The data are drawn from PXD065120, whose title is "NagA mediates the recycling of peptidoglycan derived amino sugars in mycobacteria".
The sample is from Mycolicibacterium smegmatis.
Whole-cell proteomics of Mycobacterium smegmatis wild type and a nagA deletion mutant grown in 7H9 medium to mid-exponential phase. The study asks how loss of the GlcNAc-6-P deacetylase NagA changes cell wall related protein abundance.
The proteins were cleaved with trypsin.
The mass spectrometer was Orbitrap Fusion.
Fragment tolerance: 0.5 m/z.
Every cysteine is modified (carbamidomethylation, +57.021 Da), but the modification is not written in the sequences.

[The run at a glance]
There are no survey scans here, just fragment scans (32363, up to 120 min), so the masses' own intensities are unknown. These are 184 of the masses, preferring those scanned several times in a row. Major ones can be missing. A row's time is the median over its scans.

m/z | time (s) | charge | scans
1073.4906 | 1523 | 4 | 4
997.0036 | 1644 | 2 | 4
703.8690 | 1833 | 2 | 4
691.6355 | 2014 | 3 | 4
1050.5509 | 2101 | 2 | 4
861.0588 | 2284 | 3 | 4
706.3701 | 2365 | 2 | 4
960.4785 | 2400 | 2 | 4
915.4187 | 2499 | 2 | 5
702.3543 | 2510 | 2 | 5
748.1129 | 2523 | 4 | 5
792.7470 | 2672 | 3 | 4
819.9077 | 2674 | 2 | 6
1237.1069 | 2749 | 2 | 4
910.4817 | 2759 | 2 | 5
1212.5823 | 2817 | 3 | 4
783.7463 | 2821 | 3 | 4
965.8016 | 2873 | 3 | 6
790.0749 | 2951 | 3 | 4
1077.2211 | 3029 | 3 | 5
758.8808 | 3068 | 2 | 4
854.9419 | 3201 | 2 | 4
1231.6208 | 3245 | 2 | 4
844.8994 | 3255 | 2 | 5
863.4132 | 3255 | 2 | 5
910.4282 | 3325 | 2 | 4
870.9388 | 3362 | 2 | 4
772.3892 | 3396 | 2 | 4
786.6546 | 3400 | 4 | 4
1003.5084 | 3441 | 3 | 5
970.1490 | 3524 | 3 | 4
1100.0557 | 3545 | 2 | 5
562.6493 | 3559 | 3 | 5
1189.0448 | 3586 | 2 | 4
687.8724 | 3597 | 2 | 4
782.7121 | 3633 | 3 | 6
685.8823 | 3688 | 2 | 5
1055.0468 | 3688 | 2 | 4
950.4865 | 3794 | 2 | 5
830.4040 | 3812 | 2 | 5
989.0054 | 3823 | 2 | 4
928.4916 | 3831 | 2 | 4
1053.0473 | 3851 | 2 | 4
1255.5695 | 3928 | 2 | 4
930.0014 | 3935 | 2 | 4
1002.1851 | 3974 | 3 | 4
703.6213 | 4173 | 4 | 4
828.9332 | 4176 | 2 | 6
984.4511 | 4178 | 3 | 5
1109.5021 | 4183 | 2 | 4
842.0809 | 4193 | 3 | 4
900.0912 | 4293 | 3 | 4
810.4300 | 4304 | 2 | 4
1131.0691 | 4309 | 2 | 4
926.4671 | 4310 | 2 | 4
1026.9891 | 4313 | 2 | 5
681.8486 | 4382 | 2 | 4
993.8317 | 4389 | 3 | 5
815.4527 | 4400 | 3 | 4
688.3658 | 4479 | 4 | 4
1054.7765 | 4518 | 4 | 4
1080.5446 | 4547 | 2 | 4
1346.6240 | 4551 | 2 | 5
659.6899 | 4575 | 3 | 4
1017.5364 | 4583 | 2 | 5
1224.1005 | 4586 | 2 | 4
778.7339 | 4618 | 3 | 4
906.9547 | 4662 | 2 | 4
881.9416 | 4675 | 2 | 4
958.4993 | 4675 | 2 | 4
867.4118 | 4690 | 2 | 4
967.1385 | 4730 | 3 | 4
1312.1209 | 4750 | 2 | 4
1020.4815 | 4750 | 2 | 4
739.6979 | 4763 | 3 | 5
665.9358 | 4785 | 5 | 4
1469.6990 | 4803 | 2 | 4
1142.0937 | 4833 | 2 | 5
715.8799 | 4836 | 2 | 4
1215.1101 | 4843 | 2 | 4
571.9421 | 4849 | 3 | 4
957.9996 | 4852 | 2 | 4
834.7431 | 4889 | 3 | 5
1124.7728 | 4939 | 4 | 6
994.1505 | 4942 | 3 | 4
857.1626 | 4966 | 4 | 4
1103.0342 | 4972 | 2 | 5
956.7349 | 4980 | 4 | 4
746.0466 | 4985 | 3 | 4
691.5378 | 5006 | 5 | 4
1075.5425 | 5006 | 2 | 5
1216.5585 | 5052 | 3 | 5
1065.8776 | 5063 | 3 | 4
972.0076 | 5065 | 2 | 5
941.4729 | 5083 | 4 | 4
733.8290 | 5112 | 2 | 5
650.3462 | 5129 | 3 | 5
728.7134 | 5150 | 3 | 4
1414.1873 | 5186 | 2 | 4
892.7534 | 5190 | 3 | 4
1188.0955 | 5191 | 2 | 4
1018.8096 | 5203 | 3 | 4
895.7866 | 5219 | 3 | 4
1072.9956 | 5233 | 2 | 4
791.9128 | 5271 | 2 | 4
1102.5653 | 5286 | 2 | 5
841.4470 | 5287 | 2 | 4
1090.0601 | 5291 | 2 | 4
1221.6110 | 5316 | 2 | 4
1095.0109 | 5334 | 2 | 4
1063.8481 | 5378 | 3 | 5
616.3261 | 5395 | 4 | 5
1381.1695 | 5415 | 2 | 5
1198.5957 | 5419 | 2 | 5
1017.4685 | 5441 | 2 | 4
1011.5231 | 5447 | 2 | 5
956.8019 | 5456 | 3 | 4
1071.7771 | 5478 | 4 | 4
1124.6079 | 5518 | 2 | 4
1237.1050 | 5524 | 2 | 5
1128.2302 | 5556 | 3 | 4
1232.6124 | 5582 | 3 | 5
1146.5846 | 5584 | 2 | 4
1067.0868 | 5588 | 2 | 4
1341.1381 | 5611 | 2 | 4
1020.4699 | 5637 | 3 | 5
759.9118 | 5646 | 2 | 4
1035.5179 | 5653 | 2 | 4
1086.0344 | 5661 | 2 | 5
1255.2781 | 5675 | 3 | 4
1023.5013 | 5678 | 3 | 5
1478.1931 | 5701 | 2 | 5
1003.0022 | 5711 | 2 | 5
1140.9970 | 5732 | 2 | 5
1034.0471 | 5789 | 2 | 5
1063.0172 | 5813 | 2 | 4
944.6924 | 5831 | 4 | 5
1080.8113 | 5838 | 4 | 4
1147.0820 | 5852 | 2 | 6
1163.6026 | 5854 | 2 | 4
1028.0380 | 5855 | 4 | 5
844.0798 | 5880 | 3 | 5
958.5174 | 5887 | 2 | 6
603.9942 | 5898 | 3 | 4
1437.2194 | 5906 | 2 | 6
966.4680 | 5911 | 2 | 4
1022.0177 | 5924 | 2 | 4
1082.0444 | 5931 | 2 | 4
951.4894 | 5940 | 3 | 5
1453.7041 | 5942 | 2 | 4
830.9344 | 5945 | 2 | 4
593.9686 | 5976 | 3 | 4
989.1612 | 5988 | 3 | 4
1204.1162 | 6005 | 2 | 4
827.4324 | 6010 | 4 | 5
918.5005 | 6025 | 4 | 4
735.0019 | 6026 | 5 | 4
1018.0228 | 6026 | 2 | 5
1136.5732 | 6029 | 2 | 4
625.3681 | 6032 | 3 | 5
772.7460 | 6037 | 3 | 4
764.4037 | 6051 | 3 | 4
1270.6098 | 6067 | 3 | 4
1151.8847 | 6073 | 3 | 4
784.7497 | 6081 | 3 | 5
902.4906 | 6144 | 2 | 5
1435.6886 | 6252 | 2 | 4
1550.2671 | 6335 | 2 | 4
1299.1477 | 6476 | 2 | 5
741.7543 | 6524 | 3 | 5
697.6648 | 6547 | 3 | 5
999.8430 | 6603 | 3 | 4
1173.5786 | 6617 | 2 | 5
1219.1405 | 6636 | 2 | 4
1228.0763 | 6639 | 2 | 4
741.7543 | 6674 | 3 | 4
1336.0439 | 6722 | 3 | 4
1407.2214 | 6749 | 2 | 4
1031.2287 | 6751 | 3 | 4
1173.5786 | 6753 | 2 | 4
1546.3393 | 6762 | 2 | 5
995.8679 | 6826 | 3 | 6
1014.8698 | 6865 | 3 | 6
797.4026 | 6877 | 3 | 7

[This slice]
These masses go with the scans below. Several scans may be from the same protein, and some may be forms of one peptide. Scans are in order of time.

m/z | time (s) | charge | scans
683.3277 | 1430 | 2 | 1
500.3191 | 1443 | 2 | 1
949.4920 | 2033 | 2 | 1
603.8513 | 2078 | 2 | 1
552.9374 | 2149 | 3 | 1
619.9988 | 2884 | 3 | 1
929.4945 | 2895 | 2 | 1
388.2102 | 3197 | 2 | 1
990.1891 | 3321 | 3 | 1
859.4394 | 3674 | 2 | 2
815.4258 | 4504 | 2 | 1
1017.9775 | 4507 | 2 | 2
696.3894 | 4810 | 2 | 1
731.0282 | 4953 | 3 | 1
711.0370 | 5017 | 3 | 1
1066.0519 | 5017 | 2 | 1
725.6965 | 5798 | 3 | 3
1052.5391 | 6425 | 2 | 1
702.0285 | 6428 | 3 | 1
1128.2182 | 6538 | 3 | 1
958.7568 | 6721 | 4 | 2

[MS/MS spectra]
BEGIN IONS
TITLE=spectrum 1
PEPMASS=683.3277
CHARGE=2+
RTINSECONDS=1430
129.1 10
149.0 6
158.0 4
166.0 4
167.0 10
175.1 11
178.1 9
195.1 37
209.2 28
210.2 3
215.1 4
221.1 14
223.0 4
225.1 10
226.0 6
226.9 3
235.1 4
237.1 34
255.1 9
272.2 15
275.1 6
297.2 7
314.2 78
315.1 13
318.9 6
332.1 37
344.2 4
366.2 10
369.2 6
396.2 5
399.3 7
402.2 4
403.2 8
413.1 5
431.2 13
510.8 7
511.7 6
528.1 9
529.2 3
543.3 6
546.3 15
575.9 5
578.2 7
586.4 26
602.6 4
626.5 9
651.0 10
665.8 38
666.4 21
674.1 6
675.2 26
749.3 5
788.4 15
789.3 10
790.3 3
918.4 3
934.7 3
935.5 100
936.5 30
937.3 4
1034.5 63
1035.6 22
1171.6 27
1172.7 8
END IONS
Ions assigned: 175.1: y1, 272.2: y2, 546.3: y4, 788.4: y6, 935.5: y7, 1034.5: y8, 1171.6: y9, 586.4: y9++, 195.1: b2, 332.1: b3, 431.2: b4, 578.2: b5, 158.0: y1-NH3, 255.1: y2-NH3, 369.2: y3-NH3, 918.4: y7-NH3, 178.1: b2-NH3, 314.2: b3-H2O, 413.1: b4-H2O, 167.0: a2, 403.2: a4, 936.5: y7 isotope, 1035.6: y8 isotope, 1172.7: y9 isotope
Possible sequences:
* GHHVFIECNPR - 99%
Source protein: Pyruvate carboxylase (pca, I7G857)

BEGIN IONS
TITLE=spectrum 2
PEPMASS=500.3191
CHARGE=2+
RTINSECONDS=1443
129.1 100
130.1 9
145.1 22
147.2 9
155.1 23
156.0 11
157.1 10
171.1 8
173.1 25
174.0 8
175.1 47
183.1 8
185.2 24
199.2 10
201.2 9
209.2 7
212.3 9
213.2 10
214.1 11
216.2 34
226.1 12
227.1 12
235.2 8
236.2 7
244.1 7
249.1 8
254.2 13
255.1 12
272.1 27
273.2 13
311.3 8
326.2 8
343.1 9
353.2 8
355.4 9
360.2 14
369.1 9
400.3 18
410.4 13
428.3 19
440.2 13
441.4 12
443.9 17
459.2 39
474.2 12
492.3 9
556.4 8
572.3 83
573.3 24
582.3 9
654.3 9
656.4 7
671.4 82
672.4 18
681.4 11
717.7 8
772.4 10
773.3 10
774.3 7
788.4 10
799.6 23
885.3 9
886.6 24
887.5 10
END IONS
Ions assigned: 175.1: y1, 360.2: y3, 459.2: y4, 572.3: y5, 671.4: y6, 799.6: y7, 886.6: y8, 443.9: y8++, 201.2: b2, 428.3: b4, 272.1: y2-NH3, 183.1: b2-H2O, 311.3: b3-H2O, 173.1: a2, 400.3: y7++ or a4, 573.3: y5 isotope, 672.4: y6 isotope, 887.5: y8 isotope
Possible sequences:
* ISKVLVANR - 99%
Source protein: Pyruvate carboxylase (pca, I7G857)

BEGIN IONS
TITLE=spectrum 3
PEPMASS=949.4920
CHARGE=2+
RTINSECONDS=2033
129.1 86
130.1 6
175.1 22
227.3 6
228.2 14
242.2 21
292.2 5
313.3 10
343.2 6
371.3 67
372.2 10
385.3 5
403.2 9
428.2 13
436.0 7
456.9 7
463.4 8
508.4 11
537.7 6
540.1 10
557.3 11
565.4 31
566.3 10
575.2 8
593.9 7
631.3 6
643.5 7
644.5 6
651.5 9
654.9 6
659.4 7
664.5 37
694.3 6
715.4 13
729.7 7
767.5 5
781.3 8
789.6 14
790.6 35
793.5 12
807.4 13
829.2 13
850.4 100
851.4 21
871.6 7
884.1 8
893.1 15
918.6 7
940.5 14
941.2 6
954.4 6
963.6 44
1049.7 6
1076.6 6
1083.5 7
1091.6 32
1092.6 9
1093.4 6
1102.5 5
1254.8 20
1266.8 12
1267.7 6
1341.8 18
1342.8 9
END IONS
Ions assigned: 175.1: y1, 371.3: y3, 508.4: y4, 565.4: y5, 664.5: y6, 793.5: y7, 850.4: y8, 963.6: y9, 1091.6: y10, 1254.8: y11, 1341.8: y12, 829.2: y15++, 893.1: y16++, 242.2: b2, 313.3: b3, 428.2: b4, 557.3: b5, 807.4: b7, 884.1: y16-H2O++, 540.1: b5-NH3, 789.6: b7-H2O, 918.6: b8-NH3, 940.5: prec-H2O++, 372.2: y3 isotope, 566.3: y5 isotope, 851.4: y8 isotope, 1092.6: y10 isotope, 1342.8: y12 isotope
Possible sequences:
* LKADESYQIGEVGHPVR - 99%
Source protein: Pyruvate carboxylase (pca, I7G857)

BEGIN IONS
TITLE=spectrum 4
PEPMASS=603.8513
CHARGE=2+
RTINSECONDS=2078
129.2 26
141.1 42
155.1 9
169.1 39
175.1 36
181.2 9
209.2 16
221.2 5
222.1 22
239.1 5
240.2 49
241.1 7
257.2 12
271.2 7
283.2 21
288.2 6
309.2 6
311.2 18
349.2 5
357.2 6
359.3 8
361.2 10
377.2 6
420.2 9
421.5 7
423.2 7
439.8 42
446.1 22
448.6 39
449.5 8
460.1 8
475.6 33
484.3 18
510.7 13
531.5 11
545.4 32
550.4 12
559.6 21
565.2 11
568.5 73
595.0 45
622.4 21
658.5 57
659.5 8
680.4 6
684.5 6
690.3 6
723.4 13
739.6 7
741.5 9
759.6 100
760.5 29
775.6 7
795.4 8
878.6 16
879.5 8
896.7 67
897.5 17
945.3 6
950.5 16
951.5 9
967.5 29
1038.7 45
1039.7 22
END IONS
Ions assigned: 175.1: y1, 288.2: y2, 359.3: y3, 446.1: y4, 545.4: y5, 658.5: y6, 759.6: y7, 896.7: y8, 967.5: y9, 484.3: y9++, 1038.7: y10, 568.5: y11++, 169.1: b2, 240.2: b3, 311.2: b4, 271.2: y2-NH3, 741.5: y7-H2O, 878.6: y8-H2O, 950.5: y9-NH3, 222.1: b3-H2O, 141.1: a2, 283.2: a4, 420.2: a5, 448.6: b5 or y8++, 595.0: prec-H2O++, 659.5: y6 isotope, 760.5: y7 isotope, 879.5: y8-H2O isotope, 897.5: y8 isotope, 951.5: y9-NH3 isotope, 1039.7: y10 isotope
Possible sequences:
* APAAHTLVSALR - 99%
Source protein: Pyruvate carboxylase (pca, I7G857)

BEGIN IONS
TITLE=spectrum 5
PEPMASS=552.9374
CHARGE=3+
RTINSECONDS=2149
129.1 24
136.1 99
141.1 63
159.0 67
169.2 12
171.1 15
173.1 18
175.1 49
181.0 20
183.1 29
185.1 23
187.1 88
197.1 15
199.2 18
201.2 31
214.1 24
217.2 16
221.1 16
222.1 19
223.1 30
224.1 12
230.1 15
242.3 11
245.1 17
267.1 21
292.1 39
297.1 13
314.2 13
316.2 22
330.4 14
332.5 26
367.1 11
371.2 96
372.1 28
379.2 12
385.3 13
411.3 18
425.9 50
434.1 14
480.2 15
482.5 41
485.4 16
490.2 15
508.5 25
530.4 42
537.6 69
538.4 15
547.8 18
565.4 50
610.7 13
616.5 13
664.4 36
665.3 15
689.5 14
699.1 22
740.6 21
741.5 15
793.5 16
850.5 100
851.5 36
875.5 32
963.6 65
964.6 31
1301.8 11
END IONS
Against scan 3, the neutral mass is about 241.18 Da lighter. Shared peaks include scan 3's y1, y3, y4, y5, y6, y7, y8 and y9. Shifted by that mass: scan 3's b4 to 187.1 (b2 here), b5 to 316.2 (b3 here).
Ions assigned: 175.1: y1, 371.2: y3, 508.5: y4, 565.4: y5, 664.4: y6, 793.5: y7, 850.5: y8, 425.9: y8++, 963.6: y9, 482.5: y9++, 187.1: b2, 316.2: b3, 169.2: b2-H2O, 385.3: b4-H2O, 159.0: a2, 136.1: imm. Y, 372.1: y3 isotope, 665.3: y6 isotope, 851.5: y8 isotope, 964.6: y9 isotope
Possible sequences:
* ADESYQIGEVGHPVR - 99%
Source protein: Pyruvate carboxylase (pca, I7G857)

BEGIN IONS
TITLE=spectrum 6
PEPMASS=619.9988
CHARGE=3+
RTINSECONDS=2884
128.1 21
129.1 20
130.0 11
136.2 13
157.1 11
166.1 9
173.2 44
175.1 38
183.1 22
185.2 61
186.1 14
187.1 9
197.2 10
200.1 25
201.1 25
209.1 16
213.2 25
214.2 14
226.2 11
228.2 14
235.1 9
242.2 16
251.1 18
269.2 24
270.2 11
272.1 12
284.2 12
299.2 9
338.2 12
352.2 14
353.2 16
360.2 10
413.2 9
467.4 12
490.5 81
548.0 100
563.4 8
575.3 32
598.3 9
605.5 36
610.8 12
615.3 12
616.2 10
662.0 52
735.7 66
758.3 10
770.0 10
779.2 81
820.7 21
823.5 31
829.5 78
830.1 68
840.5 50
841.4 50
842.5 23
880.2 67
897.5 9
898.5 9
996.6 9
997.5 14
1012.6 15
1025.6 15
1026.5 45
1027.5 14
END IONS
Ions assigned: 175.1: y1, 823.5: y7, 490.5: y8++, 548.0: y9++, 605.5: y10++, 662.0: y11++, 735.7: y12++, 779.2: y13++, 829.5: y14++, 880.2: y15++, 157.1: y1-H2O, 183.1: b2-H2O, 284.2: b3-H2O, 173.2: a2
Possible sequences:
* VTTSFIDDRPHLLTSR - 99%
Source protein: Pyruvate carboxylase (pca, I7G857)

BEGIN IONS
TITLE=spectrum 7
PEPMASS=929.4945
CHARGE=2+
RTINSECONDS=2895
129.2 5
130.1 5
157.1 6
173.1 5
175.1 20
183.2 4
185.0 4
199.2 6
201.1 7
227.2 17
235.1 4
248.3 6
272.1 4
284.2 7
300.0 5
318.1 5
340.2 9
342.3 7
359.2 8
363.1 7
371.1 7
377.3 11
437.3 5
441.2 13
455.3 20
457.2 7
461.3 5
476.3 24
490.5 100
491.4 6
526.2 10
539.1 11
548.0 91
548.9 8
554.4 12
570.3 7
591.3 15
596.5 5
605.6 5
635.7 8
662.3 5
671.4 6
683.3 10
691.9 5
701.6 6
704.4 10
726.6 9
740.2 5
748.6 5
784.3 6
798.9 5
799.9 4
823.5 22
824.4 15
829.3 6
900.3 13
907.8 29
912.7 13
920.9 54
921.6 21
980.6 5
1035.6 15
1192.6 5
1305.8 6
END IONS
Same neutral mass as scan 6, in a different charge state and at about the same time. Shared peaks include scan 6's y1, y7, y8++, y9++ and y10++.
Ions assigned: 175.1: y1, 363.1: y3, 476.3: y4, 823.5: y7, 490.5: y8++, 548.0: y9++, 605.6: y10++, 201.1: b2, 1035.6: b9, 635.7: b11++, 157.1: y1-H2O, 1192.6: y10-NH3, 1305.8: y11-NH3, 183.2: b2-H2O, 284.2: b3-H2O, 371.1: b4-H2O, 173.1: a2, 726.6: y6 or y12-H2O++, 920.9: prec-H2O++
Possible sequences:
* VTTSFIDDRPHLLTSR - 99%
Source protein: Pyruvate carboxylase (pca, I7G857)

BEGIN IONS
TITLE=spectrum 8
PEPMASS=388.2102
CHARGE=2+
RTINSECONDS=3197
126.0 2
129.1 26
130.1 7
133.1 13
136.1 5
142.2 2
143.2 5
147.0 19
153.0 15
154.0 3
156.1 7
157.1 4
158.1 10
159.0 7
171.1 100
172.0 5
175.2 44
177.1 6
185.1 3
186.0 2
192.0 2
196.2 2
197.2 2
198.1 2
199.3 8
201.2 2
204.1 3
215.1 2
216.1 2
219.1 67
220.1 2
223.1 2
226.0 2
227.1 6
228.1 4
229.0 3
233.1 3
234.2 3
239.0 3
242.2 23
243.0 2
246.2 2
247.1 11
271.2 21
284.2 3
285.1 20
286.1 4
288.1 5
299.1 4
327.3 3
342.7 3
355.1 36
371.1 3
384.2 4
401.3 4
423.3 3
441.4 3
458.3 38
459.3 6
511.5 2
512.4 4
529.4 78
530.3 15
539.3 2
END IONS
Ions assigned: 175.2: y1, 401.3: y3, 458.3: y4, 529.4: y5, 247.1: b2, 158.1: y1-NH3, 271.2: y2-NH3, 384.2: y3-NH3, 219.1: a2, 459.3: y4 isotope, 530.3: y5 isotope
Possible sequences:
* DMAGLLR - 99%
Source protein: Pyruvate carboxylase (pca, I7G857)

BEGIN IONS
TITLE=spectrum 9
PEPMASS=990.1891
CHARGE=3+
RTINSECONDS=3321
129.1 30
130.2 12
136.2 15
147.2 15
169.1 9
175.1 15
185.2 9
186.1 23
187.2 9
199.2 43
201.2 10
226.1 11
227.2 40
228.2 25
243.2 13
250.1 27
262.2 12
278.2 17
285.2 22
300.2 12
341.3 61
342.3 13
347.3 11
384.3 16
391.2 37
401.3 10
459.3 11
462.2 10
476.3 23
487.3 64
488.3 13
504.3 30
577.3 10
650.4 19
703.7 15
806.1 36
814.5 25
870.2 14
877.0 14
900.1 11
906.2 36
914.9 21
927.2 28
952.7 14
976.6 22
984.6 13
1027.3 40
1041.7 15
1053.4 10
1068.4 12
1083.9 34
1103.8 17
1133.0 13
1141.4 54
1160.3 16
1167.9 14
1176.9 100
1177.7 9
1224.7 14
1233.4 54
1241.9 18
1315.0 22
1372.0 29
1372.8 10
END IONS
Ions assigned: 147.2: y1, 262.2: y2, 487.3: y4, 650.4: y5, 806.1: y14++, 870.2: y15++, 927.2: y16++, 976.6: y17++, 1027.3: y18++, 1083.9: y19++, 1141.4: y20++, 1176.9: y21++, 1233.4: y22++, 1315.0: y23++, 877.0: y23+++, 1372.0: y24++, 952.7: y25+++, 227.2: b2, 341.3: b3, 504.3: b4, 1160.3: b21++, 1241.9: b22++, 129.1: y1-H2O, 199.2: a2, 476.3: a4, 136.2: imm. Y, 488.3: y4 isotope
Possible sequences:
* ILNYLADITVNKPHGERPSTVYPQDK - 99%
Source protein: Pyruvate carboxylase (pca, I7G857)

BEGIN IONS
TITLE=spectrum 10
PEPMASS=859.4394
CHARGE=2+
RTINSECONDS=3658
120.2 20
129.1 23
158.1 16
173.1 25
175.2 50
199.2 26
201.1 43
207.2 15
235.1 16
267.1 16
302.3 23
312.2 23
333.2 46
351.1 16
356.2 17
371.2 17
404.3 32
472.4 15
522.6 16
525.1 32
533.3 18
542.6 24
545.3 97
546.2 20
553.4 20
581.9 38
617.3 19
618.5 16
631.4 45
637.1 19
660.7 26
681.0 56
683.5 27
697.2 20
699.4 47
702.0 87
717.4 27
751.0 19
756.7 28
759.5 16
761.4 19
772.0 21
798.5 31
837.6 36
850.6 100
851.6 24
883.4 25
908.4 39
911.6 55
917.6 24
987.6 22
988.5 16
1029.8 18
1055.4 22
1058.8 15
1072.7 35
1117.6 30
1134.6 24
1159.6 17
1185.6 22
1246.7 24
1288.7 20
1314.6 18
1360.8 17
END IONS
Ions assigned: 175.2: y1, 333.2: y3, 404.3: y4, 533.3: y5, 717.4: y7, 917.6: y9, 1117.6: y11, 1246.7: y12, 702.0: y13++, 759.5: y14++, 201.1: b2, 1072.7: b10, 1185.6: b11, 1314.6: b12, 158.1: y1-NH3, 699.4: y7-H2O, 173.1: a2, 850.6: prec-H2O++
Possible sequences:
* VTDRESLAEAIEAASR - 99%
Source protein: Pyruvate carboxylase (pca, I7G857)

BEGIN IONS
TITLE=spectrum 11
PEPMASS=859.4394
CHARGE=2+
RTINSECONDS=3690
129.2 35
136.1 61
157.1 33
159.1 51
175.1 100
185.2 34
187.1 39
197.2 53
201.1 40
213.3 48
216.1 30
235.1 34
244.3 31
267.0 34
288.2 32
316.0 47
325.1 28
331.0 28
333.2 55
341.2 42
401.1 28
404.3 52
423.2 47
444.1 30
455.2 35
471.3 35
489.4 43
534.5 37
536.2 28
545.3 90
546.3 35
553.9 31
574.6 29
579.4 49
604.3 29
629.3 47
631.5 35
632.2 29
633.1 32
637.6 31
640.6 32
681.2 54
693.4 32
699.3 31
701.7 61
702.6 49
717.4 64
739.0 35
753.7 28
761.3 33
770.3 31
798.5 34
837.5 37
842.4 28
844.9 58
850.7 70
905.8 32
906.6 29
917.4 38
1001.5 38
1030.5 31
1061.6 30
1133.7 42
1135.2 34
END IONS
The same precursor as scan 10. The peaks in common include that scan's b2, y1, y3, y4, y7 and y9.
Ions assigned: 175.1: y1, 333.2: y3, 404.3: y4, 717.4: y7, 917.4: y9, 1030.5: y10, 201.1: b2, 316.0: b3, 1001.5: b9, 455.2: b4-NH3, 288.2: a3, 850.7: prec-H2O++
Possible sequences:
* VTDRESLAEAIEAASR - 99%
Source protein: Pyruvate carboxylase (pca, I7G857)

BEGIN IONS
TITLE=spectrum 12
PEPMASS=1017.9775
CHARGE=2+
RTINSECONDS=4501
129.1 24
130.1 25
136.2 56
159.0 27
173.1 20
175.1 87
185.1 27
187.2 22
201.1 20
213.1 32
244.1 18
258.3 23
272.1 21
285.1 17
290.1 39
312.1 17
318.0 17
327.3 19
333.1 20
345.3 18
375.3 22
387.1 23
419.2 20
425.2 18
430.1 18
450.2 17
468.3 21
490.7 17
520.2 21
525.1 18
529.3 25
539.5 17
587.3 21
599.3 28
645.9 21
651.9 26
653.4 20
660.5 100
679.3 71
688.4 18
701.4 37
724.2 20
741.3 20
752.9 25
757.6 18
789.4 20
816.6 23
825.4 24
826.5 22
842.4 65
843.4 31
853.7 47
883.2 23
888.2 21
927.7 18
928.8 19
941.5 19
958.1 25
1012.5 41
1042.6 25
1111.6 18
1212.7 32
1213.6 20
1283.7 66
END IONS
Ions assigned: 175.1: y1, 290.1: y2, 419.2: y3, 679.3: y5, 842.4: y6, 941.5: y7, 1012.5: y8, 1111.6: y9, 1212.7: y10, 1283.7: y11, 272.1: y2-H2O, 825.4: y6-NH3, 136.2: imm. Y, 843.4: y6 isotope, 1213.6: y10 isotope
Possible sequences:
* AAYEM[Oxidation]GIATVAVYPYEDR - 99%
Source protein: Pyruvate carboxylase (pca, I7G857)

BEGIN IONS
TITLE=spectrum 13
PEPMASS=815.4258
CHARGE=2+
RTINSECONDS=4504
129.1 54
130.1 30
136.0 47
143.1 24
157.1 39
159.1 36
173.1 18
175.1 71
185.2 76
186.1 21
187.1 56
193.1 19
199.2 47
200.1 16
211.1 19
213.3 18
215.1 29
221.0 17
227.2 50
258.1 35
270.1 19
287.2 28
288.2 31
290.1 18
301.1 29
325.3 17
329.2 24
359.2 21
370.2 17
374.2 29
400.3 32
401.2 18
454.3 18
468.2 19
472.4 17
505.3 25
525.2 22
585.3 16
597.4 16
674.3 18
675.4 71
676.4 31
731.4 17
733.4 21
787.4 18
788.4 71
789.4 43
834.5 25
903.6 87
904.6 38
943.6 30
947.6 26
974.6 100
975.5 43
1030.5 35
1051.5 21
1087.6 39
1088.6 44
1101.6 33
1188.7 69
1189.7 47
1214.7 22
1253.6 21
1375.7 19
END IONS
Ions assigned: 175.1: y1, 290.1: y2, 505.3: y4, 675.4: y6, 788.4: y7, 903.6: y8, 974.6: y9, 1087.6: y10, 1188.7: y11, 185.2: b2, 400.3: y3-H2O, 525.2: b6-H2O, 157.1: a2 or y1-H2O, 676.4: y6 isotope, 789.4: y7 isotope, 904.6: y8 isotope, 975.5: y9 isotope, 1189.7: y11 isotope
Possible sequences:
* IAAGETLADLGLSQDR - 99%
Source protein: Pyruvate carboxylase (pca, I7G857)

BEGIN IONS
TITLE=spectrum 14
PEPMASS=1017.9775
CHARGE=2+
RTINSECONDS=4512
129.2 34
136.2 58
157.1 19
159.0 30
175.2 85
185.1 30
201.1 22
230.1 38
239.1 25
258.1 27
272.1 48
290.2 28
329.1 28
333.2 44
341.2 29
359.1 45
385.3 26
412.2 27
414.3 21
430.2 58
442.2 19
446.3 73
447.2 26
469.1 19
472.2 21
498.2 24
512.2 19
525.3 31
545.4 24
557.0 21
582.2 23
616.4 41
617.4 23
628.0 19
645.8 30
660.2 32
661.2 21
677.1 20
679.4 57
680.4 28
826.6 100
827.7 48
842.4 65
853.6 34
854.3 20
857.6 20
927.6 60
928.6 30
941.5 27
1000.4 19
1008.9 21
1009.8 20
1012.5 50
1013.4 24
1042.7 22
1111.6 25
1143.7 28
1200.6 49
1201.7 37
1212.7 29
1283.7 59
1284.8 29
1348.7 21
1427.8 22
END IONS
The same precursor as scan 12 and at about the same time. The peaks in common include scan 12's y2, y5, y6, y7, y8, y9, y10 and y11.
Ions assigned: 175.2: y1, 290.2: y2, 679.4: y5, 842.4: y6, 941.5: y7, 1012.5: y8, 1111.6: y9, 1212.7: y10, 1283.7: y11, 157.1: y1-H2O, 582.2: b5 or y4, 1008.9: prec-H2O++, 136.2: imm. Y, 680.4: y5 isotope, 1013.4: y8 isotope, 1284.8: y11 isotope
Possible sequences:
* AAYEM[Oxidation]GIATVAVYPYEDR - 99%
Source protein: Pyruvate carboxylase (pca, I7G857)

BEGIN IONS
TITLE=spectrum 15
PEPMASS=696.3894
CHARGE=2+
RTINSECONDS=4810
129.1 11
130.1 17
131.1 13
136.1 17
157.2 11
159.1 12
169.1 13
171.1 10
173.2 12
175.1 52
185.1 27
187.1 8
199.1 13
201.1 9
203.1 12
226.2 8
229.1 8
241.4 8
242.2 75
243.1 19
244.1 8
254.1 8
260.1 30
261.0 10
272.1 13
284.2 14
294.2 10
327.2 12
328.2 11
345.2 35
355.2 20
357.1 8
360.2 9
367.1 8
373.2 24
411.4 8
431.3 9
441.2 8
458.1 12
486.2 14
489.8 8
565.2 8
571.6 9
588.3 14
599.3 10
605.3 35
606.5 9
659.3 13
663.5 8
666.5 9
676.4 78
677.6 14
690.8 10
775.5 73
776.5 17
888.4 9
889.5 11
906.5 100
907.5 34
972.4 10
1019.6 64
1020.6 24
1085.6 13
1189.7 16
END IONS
Ions assigned: 345.2: y3, 605.3: y5, 676.4: y6, 775.5: y7, 906.5: y8, 1019.6: y9, 1189.7: y11, 203.1: b2, 260.1: b3, 373.2: b4, 486.2: b5, 157.2: y1-H2O, 229.1: y2-NH3, 327.2: y3-H2O, 588.3: y5-NH3, 889.5: y8-NH3, 185.1: b2-H2O, 242.2: b3-H2O, 355.2: b4-H2O, 599.3: b6-H2O, 175.1: y1 or a2, 136.1: imm. Y, 606.5: y5 isotope, 677.6: y6 isotope, 776.5: y7 isotope, 907.5: y8 isotope, 1020.6: y9 isotope
Possible sequences:
* TTGLLMVAPYVAR - 99%
Source protein: Pyruvate carboxylase (pca, I7G857)

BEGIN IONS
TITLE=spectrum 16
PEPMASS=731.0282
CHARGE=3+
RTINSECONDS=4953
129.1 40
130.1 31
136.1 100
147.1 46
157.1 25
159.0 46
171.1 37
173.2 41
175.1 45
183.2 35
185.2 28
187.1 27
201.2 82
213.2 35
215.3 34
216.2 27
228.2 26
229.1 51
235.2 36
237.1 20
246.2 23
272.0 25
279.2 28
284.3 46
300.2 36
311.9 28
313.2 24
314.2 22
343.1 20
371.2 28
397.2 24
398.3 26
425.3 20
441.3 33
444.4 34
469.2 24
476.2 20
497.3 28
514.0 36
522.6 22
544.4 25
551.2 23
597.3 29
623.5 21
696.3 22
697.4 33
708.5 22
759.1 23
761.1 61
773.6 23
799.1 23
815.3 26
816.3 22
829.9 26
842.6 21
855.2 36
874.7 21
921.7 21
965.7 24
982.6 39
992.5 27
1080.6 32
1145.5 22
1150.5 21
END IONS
Ions assigned: 147.1: y1, 246.2: y2, 708.5: y6, 855.2: y7, 992.5: y8, 1150.5: y10, 761.1: y14++, 874.7: y16++, 229.1: b2, 343.1: b4, 444.4: b5, 129.1: y1-H2O, 228.2: y2-H2O, 623.5: y11-H2O++, 201.2: a2
Possible sequences:
* LDGGTNLGAEISAHFDSM[Oxidation]LVK - 99%
Source protein: Pyruvate carboxylase (pca, I7G857)

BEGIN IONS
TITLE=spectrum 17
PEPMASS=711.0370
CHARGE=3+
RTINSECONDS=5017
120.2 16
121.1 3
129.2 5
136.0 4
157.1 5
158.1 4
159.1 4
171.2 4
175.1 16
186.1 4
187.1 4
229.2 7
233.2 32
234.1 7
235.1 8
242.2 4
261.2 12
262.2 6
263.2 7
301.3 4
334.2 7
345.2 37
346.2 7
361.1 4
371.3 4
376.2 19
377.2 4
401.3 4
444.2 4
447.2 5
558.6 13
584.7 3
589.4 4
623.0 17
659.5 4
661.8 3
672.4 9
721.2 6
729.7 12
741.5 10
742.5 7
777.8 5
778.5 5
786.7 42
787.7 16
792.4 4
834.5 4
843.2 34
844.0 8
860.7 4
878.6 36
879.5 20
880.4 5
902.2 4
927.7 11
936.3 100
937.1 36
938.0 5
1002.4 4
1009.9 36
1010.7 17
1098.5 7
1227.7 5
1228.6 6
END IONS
Ions assigned: 175.1: y1, 345.2: y3, 741.5: y7, 371.3: y7++, 558.6: y10++, 623.0: y11++, 672.4: y12++, 729.7: y13++, 786.7: y14++, 843.2: y15++, 878.6: y16++, 936.3: y17++, 1009.9: y18++, 261.2: b2, 376.2: b3, 447.2: b4, 157.1: y1-H2O, 927.7: y17-NH3++, 233.2: a2, 120.2: imm. F, 377.2: b3 isotope
Possible sequences:
* IFDALNNVESMRPAIDAVR - 99%
Source protein: Pyruvate carboxylase (pca, I7G857)

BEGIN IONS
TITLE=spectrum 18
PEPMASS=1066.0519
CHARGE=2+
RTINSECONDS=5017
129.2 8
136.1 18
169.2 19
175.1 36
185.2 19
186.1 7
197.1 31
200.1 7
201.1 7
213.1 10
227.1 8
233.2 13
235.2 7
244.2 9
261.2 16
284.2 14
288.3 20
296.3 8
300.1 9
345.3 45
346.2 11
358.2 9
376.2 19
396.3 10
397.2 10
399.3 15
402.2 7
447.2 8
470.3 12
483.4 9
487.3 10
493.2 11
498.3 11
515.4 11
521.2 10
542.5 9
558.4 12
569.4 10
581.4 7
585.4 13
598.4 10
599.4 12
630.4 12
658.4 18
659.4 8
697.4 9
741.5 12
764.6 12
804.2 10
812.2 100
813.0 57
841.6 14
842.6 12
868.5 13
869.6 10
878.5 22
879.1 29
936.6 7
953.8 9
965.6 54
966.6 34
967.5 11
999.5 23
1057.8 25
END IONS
Same neutral mass as scan 17, in a different charge state and at about the same time. Shared peaks include scan 17's b2, b3, b4, y1, y3, y7, y10++ and y16++.
Ions assigned: 175.1: y1, 345.3: y3, 741.5: y7, 558.4: y10++, 878.5: y16++, 261.2: b2, 376.2: b3, 447.2: b4, 358.2: b3-H2O, 999.5: b9-NH3, 233.2: a2
Possible sequences:
* IFDALNNVESMRPAIDAVR - 90%
Source protein: Pyruvate carboxylase (pca, I7G857)

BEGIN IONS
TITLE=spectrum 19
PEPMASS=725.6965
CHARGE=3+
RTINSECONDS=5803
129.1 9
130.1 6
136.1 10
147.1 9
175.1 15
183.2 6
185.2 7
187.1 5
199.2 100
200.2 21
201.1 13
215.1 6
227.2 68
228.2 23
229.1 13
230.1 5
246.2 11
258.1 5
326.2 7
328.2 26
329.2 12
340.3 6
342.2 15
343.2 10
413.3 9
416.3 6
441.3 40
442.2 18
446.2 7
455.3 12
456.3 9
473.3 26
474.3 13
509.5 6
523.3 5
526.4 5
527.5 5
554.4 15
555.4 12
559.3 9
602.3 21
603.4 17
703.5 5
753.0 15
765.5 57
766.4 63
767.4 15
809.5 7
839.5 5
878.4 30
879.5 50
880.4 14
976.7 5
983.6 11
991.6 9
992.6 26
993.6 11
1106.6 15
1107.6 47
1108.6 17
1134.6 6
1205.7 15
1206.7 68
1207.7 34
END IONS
Against scan 16, this peptide measures about 16.00 Da lighter. The peaks in common include scan 16's y1 and y2. Moved by the same mass, divided by the ion's charge: that scan's y7 to 839.5, y8 to 976.7, y10 to 1134.6, y14++ to 753.0.
Ions assigned: 147.1: y1, 246.2: y2, 839.5: y7, 976.7: y8, 1134.6: y10, 753.0: y14++, 809.5: y15++, 129.1: y1-H2O, 342.2: y3-NH3, 473.3: y4-NH3, 258.1: a3, 416.3: a5
Possible sequences:
* LDGGTNLGAEISAHFDSMLVK - 90%
Source protein: Pyruvate carboxylase (pca, I7G857)

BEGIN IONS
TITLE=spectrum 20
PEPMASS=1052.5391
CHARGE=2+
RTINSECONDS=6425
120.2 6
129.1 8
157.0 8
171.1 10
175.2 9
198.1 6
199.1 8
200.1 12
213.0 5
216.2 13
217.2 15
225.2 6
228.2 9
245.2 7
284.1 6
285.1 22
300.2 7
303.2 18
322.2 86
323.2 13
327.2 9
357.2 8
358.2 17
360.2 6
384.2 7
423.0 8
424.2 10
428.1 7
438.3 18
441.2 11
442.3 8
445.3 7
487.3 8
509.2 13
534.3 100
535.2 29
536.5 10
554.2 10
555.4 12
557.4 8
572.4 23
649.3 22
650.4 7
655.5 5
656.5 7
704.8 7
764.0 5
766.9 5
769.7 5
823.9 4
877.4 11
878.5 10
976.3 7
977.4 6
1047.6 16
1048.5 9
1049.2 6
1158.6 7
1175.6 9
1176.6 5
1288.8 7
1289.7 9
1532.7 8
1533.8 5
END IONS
Ions assigned: 175.2: y1, 322.2: y2, 534.3: y4, 649.3: y5, 877.4: y7, 1047.6: y9, 1175.6: y10, 1288.8: y11, 1532.7: y13, 766.9: y13++, 572.4: b6, 1158.6: y10-NH3, 327.2: b4-H2O, 441.2: b5-H2O, 554.2: b6-H2O, 555.4: b6-NH3, 129.1: a2, 216.2: a3, 120.2: imm. F, 535.2: y4 isotope, 650.4: y5 isotope, 1048.5: y9 isotope, 1176.6: y10 isotope, 1533.8: y13 isotope
Possible sequences:
* GVSTNIPFLQAVIDDPDFR - 99%
Source protein: Pyruvate carboxylase (pca, I7G857)

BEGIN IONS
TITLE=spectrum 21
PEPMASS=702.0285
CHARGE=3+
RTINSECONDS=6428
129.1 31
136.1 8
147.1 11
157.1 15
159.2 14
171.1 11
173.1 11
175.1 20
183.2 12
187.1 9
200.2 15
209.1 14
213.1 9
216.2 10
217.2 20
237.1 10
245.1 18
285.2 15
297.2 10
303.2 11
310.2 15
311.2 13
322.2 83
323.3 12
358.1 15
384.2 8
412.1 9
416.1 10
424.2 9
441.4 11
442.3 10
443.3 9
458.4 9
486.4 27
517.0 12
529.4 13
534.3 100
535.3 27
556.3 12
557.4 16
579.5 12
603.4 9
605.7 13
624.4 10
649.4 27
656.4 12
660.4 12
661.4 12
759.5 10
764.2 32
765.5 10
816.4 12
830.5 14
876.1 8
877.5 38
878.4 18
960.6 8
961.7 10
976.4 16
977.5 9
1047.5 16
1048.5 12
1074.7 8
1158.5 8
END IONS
Same neutral mass as scan 20, in a different charge state and at about the same time. The peaks in common include scan 20's y1, y2, y4, y5, y7 and y9.
Ions assigned: 175.1: y1, 322.2: y2, 534.3: y4, 649.4: y5, 764.2: y6, 877.5: y7, 976.4: y8, 1047.5: y9, 157.1: b2, 816.4: b8, 529.4: b10++, 129.1: a2, 216.2: a3, 535.3: y4 isotope, 878.4: y7 isotope, 977.5: y8 isotope, 1048.5: y9 isotope
Possible sequences:
* GVSTNIPFLQAVIDDPDFR - 99%
Source protein: Pyruvate carboxylase (pca, I7G857)

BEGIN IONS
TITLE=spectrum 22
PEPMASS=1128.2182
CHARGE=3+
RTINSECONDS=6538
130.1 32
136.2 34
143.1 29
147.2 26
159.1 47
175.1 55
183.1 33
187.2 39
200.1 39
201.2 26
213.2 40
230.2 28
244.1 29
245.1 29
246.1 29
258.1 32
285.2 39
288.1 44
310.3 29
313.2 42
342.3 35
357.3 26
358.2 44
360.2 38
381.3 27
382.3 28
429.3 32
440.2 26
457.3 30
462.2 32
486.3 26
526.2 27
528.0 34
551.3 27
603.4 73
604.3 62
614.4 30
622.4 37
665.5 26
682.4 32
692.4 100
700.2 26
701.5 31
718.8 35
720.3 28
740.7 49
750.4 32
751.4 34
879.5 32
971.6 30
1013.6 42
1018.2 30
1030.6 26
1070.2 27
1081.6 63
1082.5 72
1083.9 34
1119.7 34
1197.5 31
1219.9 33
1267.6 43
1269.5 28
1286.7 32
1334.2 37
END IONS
Ions assigned: 147.2: y1, 246.1: y2, 603.4: y5, 750.4: y6, 879.5: y7, 440.2: y7++, 1267.6: y11, 143.1: b2, 200.1: b3, 313.2: b4, 622.4: b7, 382.3: a5
Possible sequences:
* AAGLPVLSSSEPSSSVDELM[Oxidation]AAAADMEFPLFVK - 80%
* AAGLPVLSSSEPSSSVDELMAAAADM[Oxidation]EFPLFVK - 10%
Localization is not certain.
Source protein: Pyruvate carboxylase (pca, I7G857)

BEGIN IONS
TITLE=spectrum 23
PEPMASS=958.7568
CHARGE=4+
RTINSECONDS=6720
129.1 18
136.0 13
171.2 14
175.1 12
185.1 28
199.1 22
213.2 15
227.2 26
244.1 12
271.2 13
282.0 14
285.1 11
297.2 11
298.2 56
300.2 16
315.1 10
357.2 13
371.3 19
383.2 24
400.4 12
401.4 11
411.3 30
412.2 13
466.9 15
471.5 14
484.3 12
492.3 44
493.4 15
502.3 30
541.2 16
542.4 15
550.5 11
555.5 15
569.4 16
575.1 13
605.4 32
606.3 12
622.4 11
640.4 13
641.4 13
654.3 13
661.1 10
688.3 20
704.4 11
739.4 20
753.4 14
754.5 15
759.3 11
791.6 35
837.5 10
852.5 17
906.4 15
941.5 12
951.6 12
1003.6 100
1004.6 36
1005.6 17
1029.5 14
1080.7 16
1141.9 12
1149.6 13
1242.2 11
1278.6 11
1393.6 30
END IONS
Ions assigned: 175.1: y1, 492.3: y4, 605.4: y5, 704.4: y6, 791.6: y7, 906.4: y8, 1003.6: y9, 502.3: y9++, 1141.9: y20++, 199.1: b2, 371.3: b4, 484.3: b5, 555.5: b6, 739.4: b8, 852.5: b9, 951.6: b10, 271.2: y2-NH3, 171.2: a2, 136.0: imm. Y, 493.4: y4 isotope, 606.3: y5 isotope, 1004.6: y9 isotope
Possible sequences:
* VVGDLALALVGAGITAEEFAEDPAKYDIPDSVIGFLR - 90%
Source protein: Pyruvate carboxylase (pca, I7G857)

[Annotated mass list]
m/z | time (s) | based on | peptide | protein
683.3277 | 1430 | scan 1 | GHHVFIECNPR | pca
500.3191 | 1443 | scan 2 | ISKVLVANR | pca
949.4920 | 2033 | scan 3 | LKADESYQIGEVGHPVR | pca
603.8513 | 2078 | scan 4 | APAAHTLVSALR | pca
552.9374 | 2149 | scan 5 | ADESYQIGEVGHPVR | pca
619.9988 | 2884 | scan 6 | VTTSFIDDRPHLLTSR | pca
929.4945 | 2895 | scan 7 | VTTSFIDDRPHLLTSR | pca
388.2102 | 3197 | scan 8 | DMAGLLR | pca
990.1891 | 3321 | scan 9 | ILNYLADITVNKPHGERPSTVYPQDK | pca
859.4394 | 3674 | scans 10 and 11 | VTDRESLAEAIEAASR | pca
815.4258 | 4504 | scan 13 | IAAGETLADLGLSQDR | pca
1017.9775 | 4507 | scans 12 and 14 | AAYEM[Oxidation]GIATVAVYPYEDR | pca
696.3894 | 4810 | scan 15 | TTGLLMVAPYVAR | pca
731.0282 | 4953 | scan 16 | LDGGTNLGAEISAHFDSM[Oxidation]LVK | pca
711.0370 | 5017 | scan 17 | IFDALNNVESMRPAIDAVR | pca
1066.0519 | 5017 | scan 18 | IFDALNNVESMRPAIDAVR | pca
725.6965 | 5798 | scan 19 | LDGGTNLGAEISAHFDSMLVK | pca
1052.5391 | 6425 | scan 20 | GVSTNIPFLQAVIDDPDFR | pca
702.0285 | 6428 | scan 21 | GVSTNIPFLQAVIDDPDFR | pca
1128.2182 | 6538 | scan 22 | AAGLPVLSSSEPSSSVDELM[Oxidation]AAAADMEFPLFVK (site uncertain) | pca
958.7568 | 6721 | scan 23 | VVGDLALALVGAGITAEEFAEDPAKYDIPDSVIGFLR | pca

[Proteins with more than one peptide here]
- Scans 1, 2, 3, 4, 5, 6, 7, 8, 9, 10, 11, 12, 13, 14, 15, 16, 17, 18, 19, 20, 21, 22 and 23: 17 peptides of Pyruvate carboxylase (pca, I7G857). These scans cover residues 2-10, 20-37, 43-59, 126-158, 171-186, 282-292, 315-330, 371-391, 417-435, 439-454, 463-488, 545-557, 637-655, 704-722 and 872-908 of its 1127 residues.